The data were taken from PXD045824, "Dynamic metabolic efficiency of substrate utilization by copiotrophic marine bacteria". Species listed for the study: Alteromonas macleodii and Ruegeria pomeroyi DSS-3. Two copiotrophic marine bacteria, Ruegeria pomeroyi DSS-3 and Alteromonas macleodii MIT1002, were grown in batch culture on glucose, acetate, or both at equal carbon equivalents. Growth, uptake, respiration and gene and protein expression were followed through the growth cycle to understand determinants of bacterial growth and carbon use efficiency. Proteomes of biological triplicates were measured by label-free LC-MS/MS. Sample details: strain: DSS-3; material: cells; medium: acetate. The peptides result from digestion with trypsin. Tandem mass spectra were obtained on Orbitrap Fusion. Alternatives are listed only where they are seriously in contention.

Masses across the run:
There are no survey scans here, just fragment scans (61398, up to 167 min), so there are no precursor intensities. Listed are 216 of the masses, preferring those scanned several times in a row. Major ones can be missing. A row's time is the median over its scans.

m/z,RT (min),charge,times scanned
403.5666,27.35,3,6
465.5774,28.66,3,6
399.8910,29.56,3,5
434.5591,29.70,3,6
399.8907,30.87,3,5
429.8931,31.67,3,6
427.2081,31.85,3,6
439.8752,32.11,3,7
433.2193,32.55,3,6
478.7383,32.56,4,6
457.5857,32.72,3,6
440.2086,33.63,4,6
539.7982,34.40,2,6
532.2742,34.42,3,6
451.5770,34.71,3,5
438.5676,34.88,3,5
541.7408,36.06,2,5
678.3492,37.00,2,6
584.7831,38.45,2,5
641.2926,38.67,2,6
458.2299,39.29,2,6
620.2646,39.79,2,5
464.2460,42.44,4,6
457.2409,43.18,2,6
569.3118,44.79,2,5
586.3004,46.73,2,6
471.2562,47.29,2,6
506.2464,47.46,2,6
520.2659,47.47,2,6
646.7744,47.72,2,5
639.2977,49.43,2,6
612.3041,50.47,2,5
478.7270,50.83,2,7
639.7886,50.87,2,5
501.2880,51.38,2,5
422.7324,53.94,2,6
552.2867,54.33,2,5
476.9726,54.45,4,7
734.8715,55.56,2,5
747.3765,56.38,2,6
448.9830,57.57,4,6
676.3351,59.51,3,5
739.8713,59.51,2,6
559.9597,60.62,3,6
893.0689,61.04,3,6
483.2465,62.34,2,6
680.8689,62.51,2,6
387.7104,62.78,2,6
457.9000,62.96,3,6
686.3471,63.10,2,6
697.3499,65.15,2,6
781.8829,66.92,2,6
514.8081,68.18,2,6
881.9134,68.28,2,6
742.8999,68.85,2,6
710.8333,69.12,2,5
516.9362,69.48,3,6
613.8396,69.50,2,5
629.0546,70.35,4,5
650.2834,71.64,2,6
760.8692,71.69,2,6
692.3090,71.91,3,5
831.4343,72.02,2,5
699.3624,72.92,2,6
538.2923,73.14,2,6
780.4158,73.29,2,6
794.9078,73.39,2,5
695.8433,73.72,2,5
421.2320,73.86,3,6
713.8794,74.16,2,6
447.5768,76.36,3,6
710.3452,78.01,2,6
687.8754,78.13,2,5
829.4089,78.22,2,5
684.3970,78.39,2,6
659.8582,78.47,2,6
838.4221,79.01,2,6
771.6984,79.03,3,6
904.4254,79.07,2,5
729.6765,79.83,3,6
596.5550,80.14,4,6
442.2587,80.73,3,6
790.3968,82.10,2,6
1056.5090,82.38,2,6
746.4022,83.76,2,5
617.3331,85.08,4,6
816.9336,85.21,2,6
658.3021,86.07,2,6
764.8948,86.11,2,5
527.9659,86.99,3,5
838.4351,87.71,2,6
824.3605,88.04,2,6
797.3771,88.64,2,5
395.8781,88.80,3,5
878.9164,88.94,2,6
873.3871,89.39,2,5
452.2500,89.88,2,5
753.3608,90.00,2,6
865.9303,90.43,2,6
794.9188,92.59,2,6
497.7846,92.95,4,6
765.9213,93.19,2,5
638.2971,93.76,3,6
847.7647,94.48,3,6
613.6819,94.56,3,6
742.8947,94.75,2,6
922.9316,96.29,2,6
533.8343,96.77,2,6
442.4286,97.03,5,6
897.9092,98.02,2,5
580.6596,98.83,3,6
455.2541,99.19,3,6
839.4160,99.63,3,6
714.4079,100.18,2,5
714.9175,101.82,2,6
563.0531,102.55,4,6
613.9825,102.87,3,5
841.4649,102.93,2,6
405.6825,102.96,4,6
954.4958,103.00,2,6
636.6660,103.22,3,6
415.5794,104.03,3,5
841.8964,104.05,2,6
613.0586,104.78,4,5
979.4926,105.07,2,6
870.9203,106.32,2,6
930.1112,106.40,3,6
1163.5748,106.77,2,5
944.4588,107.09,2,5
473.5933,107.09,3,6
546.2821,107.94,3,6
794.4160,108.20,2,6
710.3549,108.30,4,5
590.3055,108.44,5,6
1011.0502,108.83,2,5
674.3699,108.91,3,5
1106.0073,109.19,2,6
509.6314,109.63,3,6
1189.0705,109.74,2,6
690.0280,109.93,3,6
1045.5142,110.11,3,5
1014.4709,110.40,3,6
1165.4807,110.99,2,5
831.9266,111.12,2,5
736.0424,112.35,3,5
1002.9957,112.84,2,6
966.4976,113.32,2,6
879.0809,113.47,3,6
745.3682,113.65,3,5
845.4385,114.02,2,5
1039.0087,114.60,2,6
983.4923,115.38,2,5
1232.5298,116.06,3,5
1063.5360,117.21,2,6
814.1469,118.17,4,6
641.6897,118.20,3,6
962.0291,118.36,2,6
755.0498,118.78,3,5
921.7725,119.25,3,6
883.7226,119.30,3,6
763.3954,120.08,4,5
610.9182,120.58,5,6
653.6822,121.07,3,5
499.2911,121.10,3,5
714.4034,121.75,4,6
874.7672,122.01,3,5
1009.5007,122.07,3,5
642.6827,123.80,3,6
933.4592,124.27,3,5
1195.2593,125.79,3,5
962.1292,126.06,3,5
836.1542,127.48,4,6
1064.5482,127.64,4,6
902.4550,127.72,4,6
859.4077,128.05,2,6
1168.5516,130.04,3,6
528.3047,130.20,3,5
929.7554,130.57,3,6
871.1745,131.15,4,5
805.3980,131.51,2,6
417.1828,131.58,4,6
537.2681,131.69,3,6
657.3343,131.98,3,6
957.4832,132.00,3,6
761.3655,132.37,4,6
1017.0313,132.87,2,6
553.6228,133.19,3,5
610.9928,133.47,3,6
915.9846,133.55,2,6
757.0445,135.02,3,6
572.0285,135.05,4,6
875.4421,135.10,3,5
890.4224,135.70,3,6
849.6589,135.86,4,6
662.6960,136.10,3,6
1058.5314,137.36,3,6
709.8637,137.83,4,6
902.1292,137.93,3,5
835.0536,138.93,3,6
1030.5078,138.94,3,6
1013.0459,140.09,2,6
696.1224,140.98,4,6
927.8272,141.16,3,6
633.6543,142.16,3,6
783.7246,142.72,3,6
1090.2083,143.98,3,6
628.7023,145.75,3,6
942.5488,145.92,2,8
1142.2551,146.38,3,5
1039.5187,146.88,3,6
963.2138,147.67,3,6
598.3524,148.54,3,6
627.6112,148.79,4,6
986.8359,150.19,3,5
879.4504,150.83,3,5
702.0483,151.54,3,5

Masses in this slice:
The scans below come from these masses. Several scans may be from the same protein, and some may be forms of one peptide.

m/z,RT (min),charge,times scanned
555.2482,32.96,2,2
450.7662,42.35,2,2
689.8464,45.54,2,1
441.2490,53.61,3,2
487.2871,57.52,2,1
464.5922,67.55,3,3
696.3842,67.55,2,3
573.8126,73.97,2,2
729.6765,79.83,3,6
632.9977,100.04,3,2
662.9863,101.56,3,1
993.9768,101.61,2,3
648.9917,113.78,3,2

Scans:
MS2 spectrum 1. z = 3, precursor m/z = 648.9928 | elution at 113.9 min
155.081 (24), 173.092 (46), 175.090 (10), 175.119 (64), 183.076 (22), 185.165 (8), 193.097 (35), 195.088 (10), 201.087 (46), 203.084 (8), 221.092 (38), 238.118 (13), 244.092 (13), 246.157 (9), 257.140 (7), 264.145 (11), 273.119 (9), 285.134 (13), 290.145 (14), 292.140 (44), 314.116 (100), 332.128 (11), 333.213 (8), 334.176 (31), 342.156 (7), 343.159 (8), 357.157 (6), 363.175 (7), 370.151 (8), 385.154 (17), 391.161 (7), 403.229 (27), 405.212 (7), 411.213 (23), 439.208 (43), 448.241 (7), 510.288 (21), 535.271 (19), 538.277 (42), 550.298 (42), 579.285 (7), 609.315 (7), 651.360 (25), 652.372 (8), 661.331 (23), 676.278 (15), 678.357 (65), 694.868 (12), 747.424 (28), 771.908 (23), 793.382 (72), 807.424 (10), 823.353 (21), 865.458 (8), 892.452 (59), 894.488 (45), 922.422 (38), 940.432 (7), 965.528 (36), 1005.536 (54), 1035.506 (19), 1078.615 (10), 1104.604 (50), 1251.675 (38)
Peak annotations: y1 +R = 175.119; y2 +D = 290.145; y3 +I = 403.229; y4 +F = 550.298; y5 +Q = 678.357; y6 +D = 793.382; y7 +V = 892.452; y8 +I = 1005.536; y9 +V = 1104.604; y10 +F = 1251.675; y11^2 +H = 694.868; y13^2 +PG = 771.908; y14^2 +A = 807.424; b2 +EA = 201.087; b3 +M = 332.128; b9 = 940.432; y2-NH3 = 273.119; y5-NH3 = 661.331; b2-H2O = 183.076; b3-H2O = 314.116; b4-H2O = 385.154; b8-H2O = 823.353; b9-H2O = 922.422; b10-H2O = 1035.506; a2 = 173.092; PG internal = 155.081; AM-CO internal = 175.090; GH internal = 195.088; AM internal = 203.084; DQ internal = 244.092; HF-CO internal = 257.140; HF internal = 285.134; PGH internal = 292.140; GHF internal = 342.156; VDQ internal = 343.159; MAPG internal = 357.157; APGH internal = 363.175; DQF internal = 391.161; PGHF internal = 439.208; PGHFV internal = 538.277; PGHFVI internal = 651.360
Candidate: EAMAPGHFVIVDQFIDR (almost certain, 99%)

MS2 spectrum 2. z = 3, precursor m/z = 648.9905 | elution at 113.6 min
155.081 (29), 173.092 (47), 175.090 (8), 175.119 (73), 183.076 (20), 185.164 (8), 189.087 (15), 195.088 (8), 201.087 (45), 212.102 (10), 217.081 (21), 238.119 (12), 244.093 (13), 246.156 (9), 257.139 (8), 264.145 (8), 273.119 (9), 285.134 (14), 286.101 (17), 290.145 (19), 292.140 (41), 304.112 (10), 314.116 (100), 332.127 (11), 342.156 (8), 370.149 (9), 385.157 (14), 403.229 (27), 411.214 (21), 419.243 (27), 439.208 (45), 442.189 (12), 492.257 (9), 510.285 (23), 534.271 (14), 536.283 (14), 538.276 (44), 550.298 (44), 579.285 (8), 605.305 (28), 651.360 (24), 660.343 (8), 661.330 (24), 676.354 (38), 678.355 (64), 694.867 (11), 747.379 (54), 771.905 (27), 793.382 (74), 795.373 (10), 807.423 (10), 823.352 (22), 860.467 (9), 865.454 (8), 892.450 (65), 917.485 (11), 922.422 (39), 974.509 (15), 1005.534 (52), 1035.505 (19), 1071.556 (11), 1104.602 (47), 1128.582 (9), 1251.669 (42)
The same precursor as scan 1 and at about the same time. Recurring here: that scan's y6, y7, y8, y9, y10, y11^2, y13^2 and y14^2.
Peak annotations: y1 +R = 175.119; y2 +D = 290.145; y3 +I = 403.229; y4 +F = 550.298; y5 +Q = 678.355; y6 +D = 793.382; y7 +V = 892.450; y8 +I = 1005.534; y9 +V = 1104.602; y10 +F = 1251.669; y11^2 +H = 694.867; y13^2 +PG = 771.905; y14^2 +A = 807.423; b2 +EA = 201.087; b3 +M = 332.127; y2-NH3 = 273.119; y5-H2O = 660.343; y5-NH3 = 661.330; b2-H2O = 183.076; b3-H2O = 314.116; b4-H2O = 385.157; b8-H2O = 823.352; b9-H2O = 922.422; b10-H2O = 1035.505; a2 = 173.092; PG internal = 155.081; GH internal = 195.088; DQ internal = 244.093; HF-CO internal = 257.139; HF internal = 285.134; PGH internal = 292.140; GHF internal = 342.156; PGHF internal = 439.208; PGHFV internal = 538.276; PGHFVI internal = 651.360
Candidate: EAMAPGHFVIVDQFIDR (almost certain, 99%)
Probably mixed in: SESVGIIGAGPGGLAAADMLR [z=3] - b2 = 217.081; b3 = 304.112; y3 = 419.243; y4 = 534.271; y5 = 605.305; y7 = 747.379; y8 = 860.467; y9 = 917.485; y10 = 974.509; y11 = 1071.556; y12 = 1128.582

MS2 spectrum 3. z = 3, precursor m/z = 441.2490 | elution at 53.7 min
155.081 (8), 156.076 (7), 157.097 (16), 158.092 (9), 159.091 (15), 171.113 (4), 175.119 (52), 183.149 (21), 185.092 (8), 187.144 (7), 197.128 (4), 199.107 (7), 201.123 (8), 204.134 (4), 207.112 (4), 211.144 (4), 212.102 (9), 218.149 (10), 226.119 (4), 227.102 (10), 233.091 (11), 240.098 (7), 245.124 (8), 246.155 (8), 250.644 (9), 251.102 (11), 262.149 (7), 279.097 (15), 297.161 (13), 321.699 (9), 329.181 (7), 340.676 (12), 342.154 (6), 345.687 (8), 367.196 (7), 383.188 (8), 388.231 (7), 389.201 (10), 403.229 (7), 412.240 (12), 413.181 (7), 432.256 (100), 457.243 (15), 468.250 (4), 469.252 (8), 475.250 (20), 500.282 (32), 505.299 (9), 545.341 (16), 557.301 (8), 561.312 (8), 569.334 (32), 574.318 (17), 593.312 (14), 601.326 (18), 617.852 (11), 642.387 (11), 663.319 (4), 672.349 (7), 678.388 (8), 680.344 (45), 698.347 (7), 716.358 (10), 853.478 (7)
Peak annotations: y1 +R = 175.119; y2 +S = 262.149; y4 +GL = 432.256; y5 +I = 545.341; y6 +P = 642.387; y6^2 = 321.699; y8 +PN = 853.478; y9^2 +R = 505.299; y10^2 +Q = 569.334; y11^2 +P = 617.852; y11^3 = 412.240; b2 +SP = 185.092; b4 +QR = 469.252; b6 +PN = 680.344; b6^2 = 340.676; b7^2 +P = 389.201; b11^2 = 574.318; y1-NH3 = 158.092; y2-NH3 = 245.124; b6-NH3 = 663.319; a2 = 157.097; IG internal = 171.113; PI-CO internal = 183.149; LS internal = 201.123; PI internal = 211.144; PN internal = 212.102; PQ internal = 226.119; PQRPN internal = 593.312
Candidate: SPQRPNPIGLSR (almost certain, 99%)
Probably mixed in: YDTPLDR [z=2] - b2 = 279.097; y3 = 403.229; y4 = 500.282; y5 = 601.326; y6 = 716.358

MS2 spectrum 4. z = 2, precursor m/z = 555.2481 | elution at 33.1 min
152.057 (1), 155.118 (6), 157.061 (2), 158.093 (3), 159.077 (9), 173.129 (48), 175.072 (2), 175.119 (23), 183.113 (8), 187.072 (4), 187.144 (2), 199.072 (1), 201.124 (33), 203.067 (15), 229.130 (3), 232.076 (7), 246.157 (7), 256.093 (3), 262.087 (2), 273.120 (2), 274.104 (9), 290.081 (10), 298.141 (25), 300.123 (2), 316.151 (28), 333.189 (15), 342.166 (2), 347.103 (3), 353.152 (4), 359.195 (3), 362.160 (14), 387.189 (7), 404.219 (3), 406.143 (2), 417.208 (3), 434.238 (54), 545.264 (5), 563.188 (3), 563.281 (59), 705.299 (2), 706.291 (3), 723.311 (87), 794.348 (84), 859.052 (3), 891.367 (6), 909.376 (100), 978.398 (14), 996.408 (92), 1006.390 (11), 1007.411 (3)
Peak annotations: y1 +R = 175.119; y2 +A = 246.157; y3 +S = 333.189; y4 +T = 434.238; y5 +E = 563.281; y6 +C[Carbamidomethyl] = 723.311; y6^2 = 362.160; y7 +A = 794.348; y8 +D = 909.376; y9 +S = 996.408; b2 +LS = 201.124; b3 +D = 316.151; b4 +A = 387.189; y1-NH3 = 158.093; y2-NH3 = 229.130; y4-NH3 = 417.208; y5-H2O = 545.264; y6-H2O = 705.299; y6-NH3 = 706.291; y6-H2O^2 = 353.152; y8-H2O = 891.367; y9-H2O = 978.398; b2-H2O = 183.113; b3-H2O = 298.141; a2 = 173.129; a4 = 359.195; SA internal = 159.077; SD-CO internal = 175.072; DA internal = 187.072; SD internal = 203.067; AC[Carbamidomethyl] internal = 232.076; SDA-H2O internal = 256.093; C[Carbamidomethyl]E-CO internal = 262.087; SDA internal = 274.104; C[Carbamidomethyl]E internal = 290.081; DAC[Carbamidomethyl] internal = 347.103
Candidate: LSDAC[Carbamidomethyl]ETSAR (almost certain, 99%)

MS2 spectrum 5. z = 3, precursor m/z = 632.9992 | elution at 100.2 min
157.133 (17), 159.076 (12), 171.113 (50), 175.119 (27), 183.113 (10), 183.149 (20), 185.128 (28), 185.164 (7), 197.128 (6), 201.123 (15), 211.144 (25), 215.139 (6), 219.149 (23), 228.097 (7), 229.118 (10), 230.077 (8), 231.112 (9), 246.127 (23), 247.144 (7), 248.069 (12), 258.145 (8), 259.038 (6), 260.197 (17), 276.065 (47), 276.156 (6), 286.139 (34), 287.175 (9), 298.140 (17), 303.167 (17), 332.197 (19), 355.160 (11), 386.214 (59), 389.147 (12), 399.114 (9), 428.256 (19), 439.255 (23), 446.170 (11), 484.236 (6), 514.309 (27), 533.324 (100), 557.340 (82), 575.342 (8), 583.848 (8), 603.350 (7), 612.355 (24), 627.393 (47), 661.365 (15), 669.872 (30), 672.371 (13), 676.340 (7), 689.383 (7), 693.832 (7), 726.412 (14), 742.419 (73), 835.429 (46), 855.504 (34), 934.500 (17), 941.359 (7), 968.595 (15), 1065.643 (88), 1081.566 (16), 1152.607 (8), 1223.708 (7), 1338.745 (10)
Peak annotations: y1 +R = 175.119; y3 +PN = 386.214; y4 +K = 514.309; y5 +I = 627.393; y6 +D = 742.419; y7 +I = 855.504; y7^2 = 428.256; y8 +L = 968.595; y9 +P = 1065.643; y9^2 = 533.324; y10^2 +T = 583.848; y11 +G = 1223.708; y11^2 = 612.355; y12 +D = 1338.745; y12^2 = 669.872; y13^2 +L = 726.412; b2 +GL = 171.113; b3 +D = 286.139; b4 +C[Carbamidomethyl] = 446.170; y11-H2O^2 = 603.350; a3 = 258.145; GT internal = 159.076; PL-CO internal = 183.149; LD-CO internal = 201.123; PL internal = 211.144; LD internal = 229.118; DC[Carbamidomethyl]-CO internal = 248.069; DC[Carbamidomethyl] internal = 276.065; LDC[Carbamidomethyl] internal = 389.147; PLID internal = 439.255
Candidate: GLDC[Carbamidomethyl]LDGTPLIDIKPNR (almost certain, 99%)

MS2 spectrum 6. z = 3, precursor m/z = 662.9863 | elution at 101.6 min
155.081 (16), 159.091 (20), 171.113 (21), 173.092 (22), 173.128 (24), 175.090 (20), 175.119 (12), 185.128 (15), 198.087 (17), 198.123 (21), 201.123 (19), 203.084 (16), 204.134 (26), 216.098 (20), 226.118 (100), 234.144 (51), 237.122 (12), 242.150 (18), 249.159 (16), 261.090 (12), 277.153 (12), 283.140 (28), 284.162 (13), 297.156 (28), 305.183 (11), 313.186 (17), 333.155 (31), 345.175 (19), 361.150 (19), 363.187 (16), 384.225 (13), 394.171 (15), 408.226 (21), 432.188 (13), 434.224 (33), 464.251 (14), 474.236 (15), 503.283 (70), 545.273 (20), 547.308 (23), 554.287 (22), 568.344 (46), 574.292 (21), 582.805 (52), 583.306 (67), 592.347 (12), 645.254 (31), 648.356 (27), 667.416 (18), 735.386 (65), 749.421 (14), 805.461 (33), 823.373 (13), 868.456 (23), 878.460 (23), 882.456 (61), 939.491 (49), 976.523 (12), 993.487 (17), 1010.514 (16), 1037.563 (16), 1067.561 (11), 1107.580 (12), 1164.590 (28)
Peak annotations: y2 +SK = 234.144; y3 +E = 363.187; y4 +A = 434.224; y5 +L = 547.308; y6 +T = 648.356; y7 +S = 735.386; y8 +F = 882.456; y9 +Q = 1010.514; y10^2 +P = 554.287; y11 +G = 1164.590; b3 +GGT = 216.098; y3-H2O = 345.175; y3-H2O^2 = 173.092; y9-NH3 = 993.487; b3-H2O = 198.087; b4-H2O = 361.150; b5-H2O = 474.236; b6-H2O = 545.273; GPQ internal = 283.140
Candidate: GGTYLAMEGPQFSTLAESK (almost certain, 99%)

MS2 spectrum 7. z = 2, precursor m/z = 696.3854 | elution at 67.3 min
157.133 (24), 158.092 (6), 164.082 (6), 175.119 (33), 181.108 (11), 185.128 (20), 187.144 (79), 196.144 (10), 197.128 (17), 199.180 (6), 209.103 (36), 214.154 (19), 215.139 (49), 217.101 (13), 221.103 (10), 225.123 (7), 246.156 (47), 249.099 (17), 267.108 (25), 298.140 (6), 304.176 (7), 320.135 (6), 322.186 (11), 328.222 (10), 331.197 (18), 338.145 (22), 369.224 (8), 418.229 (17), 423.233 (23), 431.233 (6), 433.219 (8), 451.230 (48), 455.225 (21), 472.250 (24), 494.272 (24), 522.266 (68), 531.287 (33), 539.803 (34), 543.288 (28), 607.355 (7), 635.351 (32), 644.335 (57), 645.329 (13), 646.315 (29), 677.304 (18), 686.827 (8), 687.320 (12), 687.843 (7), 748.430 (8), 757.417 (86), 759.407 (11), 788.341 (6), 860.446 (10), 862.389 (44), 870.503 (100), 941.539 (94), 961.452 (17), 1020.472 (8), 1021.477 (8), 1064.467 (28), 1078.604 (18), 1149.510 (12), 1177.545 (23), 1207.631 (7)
Peak annotations: y1 +R = 175.119; y2 +A = 246.156; y4 +PE = 472.250; y5 +A = 543.288; y6 +T = 644.335; y7 +L = 757.417; y8 +I = 870.503; y9 +A = 941.539; y10 +H = 1078.604; y10^2 = 539.803; y11 +E = 1207.631; b2 +AL = 185.128; b4 +EH = 451.230; b5 +A = 522.266; b6 +I = 635.351; b7 +L = 748.430; y1-NH3 = 158.092; y4-NH3 = 455.225; y10-NH3^2 = 531.287; b4-H2O = 433.219; a2 = 157.133; a4 = 423.233; a5 = 494.272; a6 = 607.355; HA-CO internal = 181.108; LT-CO internal = 187.144; LT-H2O internal = 197.128; HA internal = 209.103; LT internal = 215.139; EH-H2O internal = 249.099; EH internal = 267.108; APE internal = 298.140; EHA-H2O internal = 320.135; HAI internal = 322.186; ILT internal = 328.222; EHA internal = 338.145
Candidate: ALEHAILTAPEAR (almost certain, 99%)

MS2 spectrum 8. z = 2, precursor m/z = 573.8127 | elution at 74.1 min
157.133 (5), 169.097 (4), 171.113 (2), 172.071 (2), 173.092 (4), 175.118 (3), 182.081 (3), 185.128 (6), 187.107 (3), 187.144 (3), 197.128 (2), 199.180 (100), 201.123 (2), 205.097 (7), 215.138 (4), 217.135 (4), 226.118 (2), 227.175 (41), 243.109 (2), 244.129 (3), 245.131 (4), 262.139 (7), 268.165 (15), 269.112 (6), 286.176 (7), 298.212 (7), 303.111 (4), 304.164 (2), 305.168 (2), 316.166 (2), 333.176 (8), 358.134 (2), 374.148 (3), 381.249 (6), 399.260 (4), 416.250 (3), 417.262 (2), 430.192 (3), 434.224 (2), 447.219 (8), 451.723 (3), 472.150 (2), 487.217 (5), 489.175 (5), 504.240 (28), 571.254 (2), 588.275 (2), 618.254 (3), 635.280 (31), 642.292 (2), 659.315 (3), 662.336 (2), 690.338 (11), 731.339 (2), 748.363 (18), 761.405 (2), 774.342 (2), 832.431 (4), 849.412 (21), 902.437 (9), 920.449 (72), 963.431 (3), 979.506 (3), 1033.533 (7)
Peak annotations: y2 +DK = 262.139; y3 +A = 333.176; y4 +N = 447.219; y5 +G = 504.240; y6 +M = 635.280; y7 +L = 748.363; y8 +T = 849.412; y9 +A = 920.449; y10 +I = 1033.533; b2 +II = 227.175; b3 +A = 298.212; b4 +T = 399.260; y2-H2O = 244.129; y4-NH3 = 430.192; y5-NH3 = 487.217; y6-NH3 = 618.254; y7-NH3 = 731.339; y9-H2O = 902.437; y9-H2O^2 = 451.723; b4-H2O = 381.249; a2 = 199.180; IA-CO internal = 157.133; GN internal = 172.071; AT internal = 173.092; IA internal = 185.128; TL-CO internal = 187.144; TL-H2O internal = 197.128; TL internal = 215.138; LM-CO internal = 217.135; GNA internal = 243.109; LM internal = 245.131; IAT-H2O internal = 268.165; IAT internal = 286.176; MGN internal = 303.111; GNAD internal = 358.134; MGNA internal = 374.148
Candidate: IIATLMGNADK (almost certain, 99%)
Probably mixed in: APFAVEVTEGK [z=2] - b2 = 169.097; b3 = 316.166; y4 = 434.224; y6 = 662.336; y7 = 761.405; y9 = 979.506

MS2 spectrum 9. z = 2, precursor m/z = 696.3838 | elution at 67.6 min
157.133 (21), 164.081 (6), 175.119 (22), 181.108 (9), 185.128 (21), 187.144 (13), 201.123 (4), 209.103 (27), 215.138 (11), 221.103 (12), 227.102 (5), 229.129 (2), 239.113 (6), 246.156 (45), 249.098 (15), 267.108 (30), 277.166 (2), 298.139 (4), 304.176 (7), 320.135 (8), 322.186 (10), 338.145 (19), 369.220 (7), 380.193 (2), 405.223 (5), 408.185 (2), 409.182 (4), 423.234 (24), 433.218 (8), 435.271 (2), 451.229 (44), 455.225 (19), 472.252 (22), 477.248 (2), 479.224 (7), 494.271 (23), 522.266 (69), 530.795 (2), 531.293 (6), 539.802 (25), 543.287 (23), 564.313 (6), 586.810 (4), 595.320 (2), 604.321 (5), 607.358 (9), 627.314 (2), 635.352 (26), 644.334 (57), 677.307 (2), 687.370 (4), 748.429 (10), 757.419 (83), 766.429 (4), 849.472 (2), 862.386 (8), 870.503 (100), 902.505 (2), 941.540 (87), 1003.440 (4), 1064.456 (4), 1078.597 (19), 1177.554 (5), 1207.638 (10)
The same precursor as scan 7 and at about the same time. Shared peaks include scan 7's y5, y6, y7, y8, y9, y10, y10^2 and y11.
Peak annotations: y1 +R = 175.119; y2 +A = 246.156; y4 +PE = 472.252; y5 +A = 543.287; y6 +T = 644.334; y7 +L = 757.419; y8 +I = 870.503; y9 +A = 941.540; y10 +H = 1078.597; y10^2 = 539.802; y11 +E = 1207.638; y11^2 = 604.321; b2 +AL = 185.128; b4 +EH = 451.229; b5 +A = 522.266; b6 +I = 635.352; b7 +L = 748.429; y2-NH3 = 229.129; y4-NH3 = 455.225; y6-NH3 = 627.314; y10-H2O^2 = 530.795; y10-NH3^2 = 531.293; y11-H2O^2 = 595.320; b4-H2O = 433.218; b9-H2O = 902.505; a2 = 157.133; a4 = 423.234; a5 = 494.271; a6 = 607.358; HA-CO internal = 181.108; LT-CO internal = 187.144; HA internal = 209.103; LT internal = 215.138; PE internal = 227.102; EH-CO internal = 239.113; EH-H2O internal = 249.098; EH internal = 267.108; APE internal = 298.139; EHA-H2O internal = 320.135; HAI internal = 322.186; EHA internal = 338.145; LEH internal = 380.193; HAIL internal = 435.271
Candidate: ALEHAILTAPEAR (almost certain, 99%)

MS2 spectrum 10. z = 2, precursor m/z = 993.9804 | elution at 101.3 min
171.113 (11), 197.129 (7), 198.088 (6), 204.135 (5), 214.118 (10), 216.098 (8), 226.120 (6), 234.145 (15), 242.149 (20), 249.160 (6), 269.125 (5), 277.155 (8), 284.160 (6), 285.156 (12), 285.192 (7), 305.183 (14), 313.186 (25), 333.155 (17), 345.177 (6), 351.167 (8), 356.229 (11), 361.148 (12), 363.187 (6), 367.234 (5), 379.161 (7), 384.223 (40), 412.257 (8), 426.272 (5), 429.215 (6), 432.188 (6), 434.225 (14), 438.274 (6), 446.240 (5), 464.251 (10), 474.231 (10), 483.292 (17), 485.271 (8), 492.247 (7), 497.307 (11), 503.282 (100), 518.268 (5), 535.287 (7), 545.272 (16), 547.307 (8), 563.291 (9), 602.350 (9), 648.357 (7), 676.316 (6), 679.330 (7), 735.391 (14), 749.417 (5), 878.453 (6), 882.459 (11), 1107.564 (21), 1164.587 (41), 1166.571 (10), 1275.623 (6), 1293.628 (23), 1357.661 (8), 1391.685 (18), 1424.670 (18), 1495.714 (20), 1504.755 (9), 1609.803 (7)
The same neutral mass as scan 6, at another charge and at about the same time. Recurring here: that scan's y2, y3, y4, y5, y6, y7, y8 and y11.
Peak annotations: y2 +SK = 234.145; y3 +E = 363.187; y4 +A = 434.225; y5 +L = 547.307; y6 +T = 648.357; y7 +S = 735.391; y8 +F = 882.459; y10 +PQ = 1107.564; y11 +G = 1164.587; y12 +E = 1293.628; y13 +M = 1424.670; y14 +A = 1495.714; b3 +GGT = 216.098; b4 +Y = 379.161; b5 +L = 492.247; b6 +A = 563.291; y3-H2O = 345.177; y12-H2O = 1275.623; b3-H2O = 198.088; b4-H2O = 361.148; b5-H2O = 474.231; b6-H2O = 545.272; b7-H2O = 676.316; a4 = 351.167; a5 = 464.251; a6 = 535.287
Candidate: GGTYLAMEGPQFSTLAESK (almost certain, 99%)
Probably mixed in: AVAAAVLGDGNAVEFVPTTGK [z=2] - b2 = 171.113; y2 = 204.135; b3 = 242.149; y3 = 305.183; b4 = 313.186; b5 = 384.223; b6 = 483.292; y5 = 503.282; y6 = 602.350; y7 = 749.417; y14 = 1391.685; y15 = 1504.755

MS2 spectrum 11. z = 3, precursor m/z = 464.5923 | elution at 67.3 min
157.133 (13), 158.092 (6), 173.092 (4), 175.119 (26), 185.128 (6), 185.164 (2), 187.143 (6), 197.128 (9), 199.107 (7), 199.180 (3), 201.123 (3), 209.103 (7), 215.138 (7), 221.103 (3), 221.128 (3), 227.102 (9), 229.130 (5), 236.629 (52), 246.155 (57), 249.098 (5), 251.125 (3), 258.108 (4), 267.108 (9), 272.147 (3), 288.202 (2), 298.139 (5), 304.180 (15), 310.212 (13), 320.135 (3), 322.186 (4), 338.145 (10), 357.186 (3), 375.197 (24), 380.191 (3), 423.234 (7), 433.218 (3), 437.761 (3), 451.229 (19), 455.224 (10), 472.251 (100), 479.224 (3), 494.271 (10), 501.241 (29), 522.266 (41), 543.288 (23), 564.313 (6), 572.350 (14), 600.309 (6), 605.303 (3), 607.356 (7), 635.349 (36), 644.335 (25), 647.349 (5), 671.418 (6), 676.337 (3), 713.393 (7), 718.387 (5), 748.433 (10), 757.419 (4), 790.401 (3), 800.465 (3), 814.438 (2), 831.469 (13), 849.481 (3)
Same neutral mass as scan 7, in a different charge state and at about the same time. Shared peaks include scan 7's b6, b7, y1, y2, y4, y5, y6 and y7.
Peak annotations: y1 +R = 175.119; y2 +A = 246.155; y3 +E = 375.197; y4 +P = 472.251; y4^2 = 236.629; y5 +A = 543.288; y5^2 = 272.147; y6 +T = 644.335; y7 +L = 757.419; b2 +AL = 185.128; b4 +EH = 451.229; b5 +A = 522.266; b6 +I = 635.349; b7 +L = 748.433; b8 +T = 849.481; y1-NH3 = 158.092; y2-NH3 = 229.130; y3-H2O = 357.186; y4-NH3 = 455.224; b4-H2O = 433.218; b8-H2O = 831.469; a2 = 157.133; a4 = 423.234; a5 = 494.271; a6 = 607.356; TA internal = 173.092; PE-CO internal = 199.107; HA internal = 209.103; PE internal = 227.102; EH-H2O internal = 249.098; EH internal = 267.108; APE internal = 298.139; EHA-H2O internal = 320.135; HAI internal = 322.186; EHA internal = 338.145; LEH internal = 380.191
Candidate: ALEHAILTAPEAR (almost certain, 99%)
Probably mixed in: LTLVPGGDR [z=2] - b2 = 215.138; y5 = 501.241; y6 = 600.309; y7 = 713.393; y8 = 814.438

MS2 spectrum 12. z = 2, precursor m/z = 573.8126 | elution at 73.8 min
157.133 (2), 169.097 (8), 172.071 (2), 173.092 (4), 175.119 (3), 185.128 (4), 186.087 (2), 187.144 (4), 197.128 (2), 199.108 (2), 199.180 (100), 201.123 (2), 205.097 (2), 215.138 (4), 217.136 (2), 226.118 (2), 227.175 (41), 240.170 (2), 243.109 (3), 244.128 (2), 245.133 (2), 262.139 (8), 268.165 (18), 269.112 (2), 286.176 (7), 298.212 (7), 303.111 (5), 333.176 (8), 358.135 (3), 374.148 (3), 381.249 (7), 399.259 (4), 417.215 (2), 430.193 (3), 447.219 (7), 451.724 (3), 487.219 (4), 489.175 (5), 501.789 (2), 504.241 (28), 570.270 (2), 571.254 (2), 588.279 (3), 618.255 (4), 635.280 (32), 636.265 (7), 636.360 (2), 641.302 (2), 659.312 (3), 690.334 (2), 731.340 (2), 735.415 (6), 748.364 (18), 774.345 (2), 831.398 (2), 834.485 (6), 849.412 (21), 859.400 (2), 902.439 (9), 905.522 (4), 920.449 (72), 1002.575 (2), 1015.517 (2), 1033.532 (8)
The same precursor as scan 8 and at about the same time. Recurring here: scan 8's y3, y4, y5, y6, y7, y8, y9 and y10.
Peak annotations: y2 +DK = 262.139; y3 +A = 333.176; y4 +N = 447.219; y5 +G = 504.241; y6 +M = 635.280; y7 +L = 748.364; y8 +T = 849.412; y9 +A = 920.449; y10 +I = 1033.532; b2 +II = 227.175; b3 +A = 298.212; b4 +T = 399.259; y2-H2O = 244.128; y4-NH3 = 430.193; y5-NH3 = 487.219; y6-NH3 = 618.255; y7-NH3 = 731.340; y8-H2O = 831.398; y9-H2O = 902.439; y9-H2O^2 = 451.724; y10-H2O = 1015.517; b4-H2O = 381.249; a2 = 199.180; IA-CO internal = 157.133; GN internal = 172.071; AT internal = 173.092; IA internal = 185.128; NA internal = 186.087; TL-CO internal = 187.144; TL-H2O internal = 197.128; TL internal = 215.138; LM-CO internal = 217.136; GNA internal = 243.109; LM internal = 245.133; IAT-H2O internal = 268.165; IAT internal = 286.176; MGN internal = 303.111; GNAD internal = 358.135; MGNA internal = 374.148; ATLM internal = 417.215
Candidate: IIATLMGNADK (almost certain, 99%)
Probably mixed in: AAPAVVNIYAR [z=2] - y1 = 175.119; y6 = 735.415; y7 = 834.485; y8 = 905.522; y9 = 1002.575

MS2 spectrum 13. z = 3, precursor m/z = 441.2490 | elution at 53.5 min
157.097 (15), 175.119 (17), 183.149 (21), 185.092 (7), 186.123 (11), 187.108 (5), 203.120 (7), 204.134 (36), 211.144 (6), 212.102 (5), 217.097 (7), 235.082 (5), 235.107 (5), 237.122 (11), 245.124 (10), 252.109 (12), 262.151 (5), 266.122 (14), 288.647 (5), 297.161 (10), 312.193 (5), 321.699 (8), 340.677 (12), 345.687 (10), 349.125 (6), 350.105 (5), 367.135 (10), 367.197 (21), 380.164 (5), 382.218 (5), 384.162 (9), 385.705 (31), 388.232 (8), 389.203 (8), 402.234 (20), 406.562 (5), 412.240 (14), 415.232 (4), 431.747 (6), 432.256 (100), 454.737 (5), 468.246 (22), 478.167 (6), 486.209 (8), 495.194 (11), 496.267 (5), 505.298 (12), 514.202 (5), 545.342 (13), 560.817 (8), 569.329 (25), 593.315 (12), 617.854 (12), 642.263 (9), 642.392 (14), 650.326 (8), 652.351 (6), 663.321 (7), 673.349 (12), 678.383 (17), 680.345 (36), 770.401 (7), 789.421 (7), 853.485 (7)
The same precursor as scan 3 and at about the same time. Recurring here: scan 3's y5, y6, y6^2, y8, y9^2, y10^2, y11^2 and y11^3.
Peak annotations: y1 +R = 175.119; y2 +S = 262.151; y4 +GL = 432.256; y5 +I = 545.342; y6 +P = 642.392; y6^2 = 321.699; y8 +PN = 853.485; y9^2 +R = 505.298; y10^2 +Q = 569.329; y11^2 +P = 617.854; y11^3 = 412.240; b2 +SP = 185.092; b6 = 680.345; b6^2 = 340.677; b7^2 +P = 389.203; y2-NH3 = 245.124; y4-NH3 = 415.232; y10-NH3^2 = 560.817; b6-NH3 = 663.321; a2 = 157.097; a6 = 652.351; PI-CO internal = 183.149; PI internal = 211.144; PN internal = 212.102; PQR internal = 382.218; PQRPN internal = 593.315
Candidate: SPQRPNPIGLSR (almost certain, 99%)
Probably mixed in: FDNHQPLTYGK [z=3] - y2 = 204.134; y3 = 367.197; y4 = 468.246; b4 = 514.202; b5 = 642.263; y6 = 678.383

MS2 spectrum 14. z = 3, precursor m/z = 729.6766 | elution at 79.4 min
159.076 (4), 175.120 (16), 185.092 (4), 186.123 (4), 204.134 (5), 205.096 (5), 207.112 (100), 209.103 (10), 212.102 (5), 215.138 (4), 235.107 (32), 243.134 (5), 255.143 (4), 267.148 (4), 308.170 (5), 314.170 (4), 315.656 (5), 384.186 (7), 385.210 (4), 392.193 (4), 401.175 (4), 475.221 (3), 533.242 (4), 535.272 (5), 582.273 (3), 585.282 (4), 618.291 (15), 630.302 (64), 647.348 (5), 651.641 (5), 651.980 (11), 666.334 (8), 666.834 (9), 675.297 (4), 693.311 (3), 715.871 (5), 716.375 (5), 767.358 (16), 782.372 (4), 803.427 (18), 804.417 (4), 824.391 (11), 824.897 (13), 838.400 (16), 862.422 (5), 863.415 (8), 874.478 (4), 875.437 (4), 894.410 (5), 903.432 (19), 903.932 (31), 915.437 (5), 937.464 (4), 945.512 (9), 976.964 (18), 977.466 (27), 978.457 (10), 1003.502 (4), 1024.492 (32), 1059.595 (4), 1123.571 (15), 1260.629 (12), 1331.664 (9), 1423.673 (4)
Peak annotations: y1 +R = 175.120; y4 +TC[Carbamidomethyl]P = 533.242; y5 +P = 630.302; y5^2 = 315.656; y6 +H = 767.358; y6^2 = 384.186; y7 +A = 838.400; y8 +V = 937.464; y9 +S = 1024.492; y10 +V = 1123.571; y11 +H = 1260.629; y12 +A = 1331.664; y12^2 = 666.334; y13^2 +V = 715.871; y15^2 +GC[Carbamidomethyl] = 824.391; y17^2 +GT = 903.432; y18^2 +F = 976.964; y18^3 = 651.641; b2 +SF = 235.107; b11^2 = 582.273; y2-NH3 = 255.143; y17-H2O^2 = 894.410; a2 = 207.112; GT internal = 159.076; FG internal = 205.096; AH internal = 209.103; VAH internal = 308.170; y18^3+i = 651.980; y12^2+i = 666.834; y13^2+i = 716.375; y15^2+i = 824.897; y17^2+i = 903.932; y18^2+i = 977.466
Candidate: SFFGTGC[Carbamidomethyl]VAHVSVAHPTC[Carbamidomethyl]PR (almost certain, 99%)

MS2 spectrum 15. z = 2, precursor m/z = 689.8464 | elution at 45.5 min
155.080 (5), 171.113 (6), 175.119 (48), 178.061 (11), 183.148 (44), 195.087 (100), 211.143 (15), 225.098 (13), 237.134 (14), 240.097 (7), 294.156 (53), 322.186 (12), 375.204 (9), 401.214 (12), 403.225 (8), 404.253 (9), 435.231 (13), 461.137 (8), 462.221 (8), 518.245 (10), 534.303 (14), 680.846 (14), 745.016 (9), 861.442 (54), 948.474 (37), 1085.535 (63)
Peak annotations: y1 +R = 175.119; y3 +PY = 435.231; y4 +V = 534.303; y7 +PTE = 861.442; y8 +S = 948.474; y9 +H = 1085.535; b2 +GH = 195.087; b3 +V = 294.156; b5 +HS = 518.245; prec-H2O^2 = 680.846; HS internal = 225.098; HV internal = 237.134
Candidate: GHVHSPTEVPYR (almost certain, 99%)

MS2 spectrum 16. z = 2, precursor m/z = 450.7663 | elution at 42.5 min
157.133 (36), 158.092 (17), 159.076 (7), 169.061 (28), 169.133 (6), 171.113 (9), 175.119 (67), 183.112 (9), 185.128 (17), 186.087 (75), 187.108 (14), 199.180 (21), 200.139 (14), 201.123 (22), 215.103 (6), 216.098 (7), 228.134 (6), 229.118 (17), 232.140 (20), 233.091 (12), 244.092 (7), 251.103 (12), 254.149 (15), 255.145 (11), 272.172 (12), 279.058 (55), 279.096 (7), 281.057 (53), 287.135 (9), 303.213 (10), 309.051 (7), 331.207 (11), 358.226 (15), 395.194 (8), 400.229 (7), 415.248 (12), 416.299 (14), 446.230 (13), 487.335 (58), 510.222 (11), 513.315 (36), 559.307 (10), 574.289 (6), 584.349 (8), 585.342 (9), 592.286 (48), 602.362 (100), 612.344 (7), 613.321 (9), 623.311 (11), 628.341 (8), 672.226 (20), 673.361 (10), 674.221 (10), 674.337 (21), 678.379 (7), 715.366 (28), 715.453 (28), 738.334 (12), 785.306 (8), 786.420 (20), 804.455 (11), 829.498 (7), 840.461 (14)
Peak annotations: y1 +R = 175.119; y2 +K = 303.213; y3 +L = 416.299; y4 +A = 487.335; y5 +D = 602.362; y6 +I = 715.453; y6^2 = 358.226; y7^2 +N = 415.248; b2 +AN = 186.087; y5-H2O = 584.349; b2-NH3 = 169.061; a2 = 158.092
Candidate: ANIDALKR (almost certain, 99%)

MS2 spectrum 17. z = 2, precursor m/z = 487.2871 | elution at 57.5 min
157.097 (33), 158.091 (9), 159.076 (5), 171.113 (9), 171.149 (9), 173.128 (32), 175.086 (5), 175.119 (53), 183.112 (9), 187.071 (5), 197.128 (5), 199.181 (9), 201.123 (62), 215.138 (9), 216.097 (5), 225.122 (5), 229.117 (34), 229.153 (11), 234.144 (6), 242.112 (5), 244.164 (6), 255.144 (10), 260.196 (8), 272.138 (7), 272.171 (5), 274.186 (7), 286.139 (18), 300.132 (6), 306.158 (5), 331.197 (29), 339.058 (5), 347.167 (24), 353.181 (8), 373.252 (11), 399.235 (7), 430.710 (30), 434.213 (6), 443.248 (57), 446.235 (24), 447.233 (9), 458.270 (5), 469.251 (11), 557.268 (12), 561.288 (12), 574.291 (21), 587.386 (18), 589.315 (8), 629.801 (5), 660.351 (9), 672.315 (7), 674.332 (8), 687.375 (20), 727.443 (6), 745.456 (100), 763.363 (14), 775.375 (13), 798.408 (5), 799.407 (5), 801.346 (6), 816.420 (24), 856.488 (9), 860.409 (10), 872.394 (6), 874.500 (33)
Peak annotations: y1 +R = 175.119; y2 +V = 274.186; y3 +V = 373.252; y5 +TL = 587.386; y7 +GT = 745.456; y8 +E = 874.500; b2 +VE = 229.117; b3 +G = 286.139; y1-NH3 = 158.091; y7-H2O = 727.443; y8-H2O = 856.488; a2 = 201.123
Candidate: VEGTTLVVR (almost certain, 99%)
Probably mixed in: GVELQVGDR [z=2] - b2 = 157.097; y3 = 347.167; y4 = 446.235; y5 = 574.291; y6 = 687.375; y7 = 816.420

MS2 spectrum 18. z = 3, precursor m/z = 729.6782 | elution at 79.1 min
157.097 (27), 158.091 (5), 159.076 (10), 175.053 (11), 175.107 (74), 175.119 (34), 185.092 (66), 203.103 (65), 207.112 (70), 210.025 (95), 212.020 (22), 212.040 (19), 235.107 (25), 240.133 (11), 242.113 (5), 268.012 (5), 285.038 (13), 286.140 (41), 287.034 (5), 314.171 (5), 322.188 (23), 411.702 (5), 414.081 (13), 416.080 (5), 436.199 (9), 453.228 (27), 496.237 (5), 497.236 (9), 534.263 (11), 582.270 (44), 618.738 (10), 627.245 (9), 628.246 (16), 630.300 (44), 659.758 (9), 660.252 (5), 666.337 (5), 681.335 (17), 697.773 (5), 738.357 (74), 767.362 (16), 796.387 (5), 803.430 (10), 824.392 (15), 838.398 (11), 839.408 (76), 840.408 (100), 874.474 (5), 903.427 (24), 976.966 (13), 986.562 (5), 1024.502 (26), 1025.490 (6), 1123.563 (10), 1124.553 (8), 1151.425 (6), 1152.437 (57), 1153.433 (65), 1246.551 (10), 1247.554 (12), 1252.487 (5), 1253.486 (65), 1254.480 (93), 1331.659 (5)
Same precursor as scan 14 and at about the same time. Recurring here: that scan's y7, y9, y10, y12, y12^2, y15^2, y17^2 and y18^2.
Peak annotations: y1 +R = 175.119; y5 = 630.300; y6 +H = 767.362; y7 +A = 838.398; y9 +SV = 1024.502; y10 +V = 1123.563; y12 +AH = 1331.659; y12^2 = 666.337; y15^2 +GC[Carbamidomethyl]V = 824.392; y17^2 +GT = 903.427; y18^2 +F = 976.966; b2 +SF = 235.107; b11^2 = 582.270; y1-NH3 = 158.091; a2 = 207.112
Candidate: SFFGTGC[Carbamidomethyl]VAHVSVAHPTC[Carbamidomethyl]PR (almost certain, 99%)

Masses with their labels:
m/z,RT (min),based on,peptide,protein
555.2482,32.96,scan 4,LSDAC[Carbamidomethyl]ETSAR,mtaP
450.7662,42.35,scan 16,ANIDALKR,mtaP
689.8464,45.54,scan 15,GHVHSPTEVPYR,mtaP
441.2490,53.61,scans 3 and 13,SPQRPNPIGLSR,TsaA-like domain-containing protein (Q5LP68)
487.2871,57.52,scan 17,VEGTTLVVR,TsaA-like domain-containing protein (Q5LP68)
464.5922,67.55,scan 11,ALEHAILTAPEAR,mtaP
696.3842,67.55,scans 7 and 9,ALEHAILTAPEAR,mtaP
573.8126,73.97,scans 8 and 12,IIATLMGNADK,mtaP
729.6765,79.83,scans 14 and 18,SFFGTGC[Carbamidomethyl]VAHVSVAHPTC[Carbamidomethyl]PR,mtaP
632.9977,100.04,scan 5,GLDC[Carbamidomethyl]LDGTPLIDIKPNR,TsaA-like domain-containing protein (Q5LP68)
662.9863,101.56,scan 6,GGTYLAMEGPQFSTLAESK,mtaP
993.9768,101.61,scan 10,GGTYLAMEGPQFSTLAESK,mtaP
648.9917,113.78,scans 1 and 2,EAMAPGHFVIVDQFIDR,mtaP

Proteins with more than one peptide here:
- Scans 1, 2, 4, 6, 7, 8, 9, 10, 11, 12, 14, 15, 16 and 18: 8 peptides of S-methyl-5'-thioadenosine phosphorylase (mtaP, Q5LNZ2). These scans cover residues 58-77, 94-110, 117-146, 155-173, 226-236 and 262-274 of its 290 residues.
- Scans 3, 5, 13 and 17: 3 peptides of TsaA-like domain-containing protein (SPO2982, Q5LP68). These scans cover residues 102-113 and 119-144 of its 157 residues.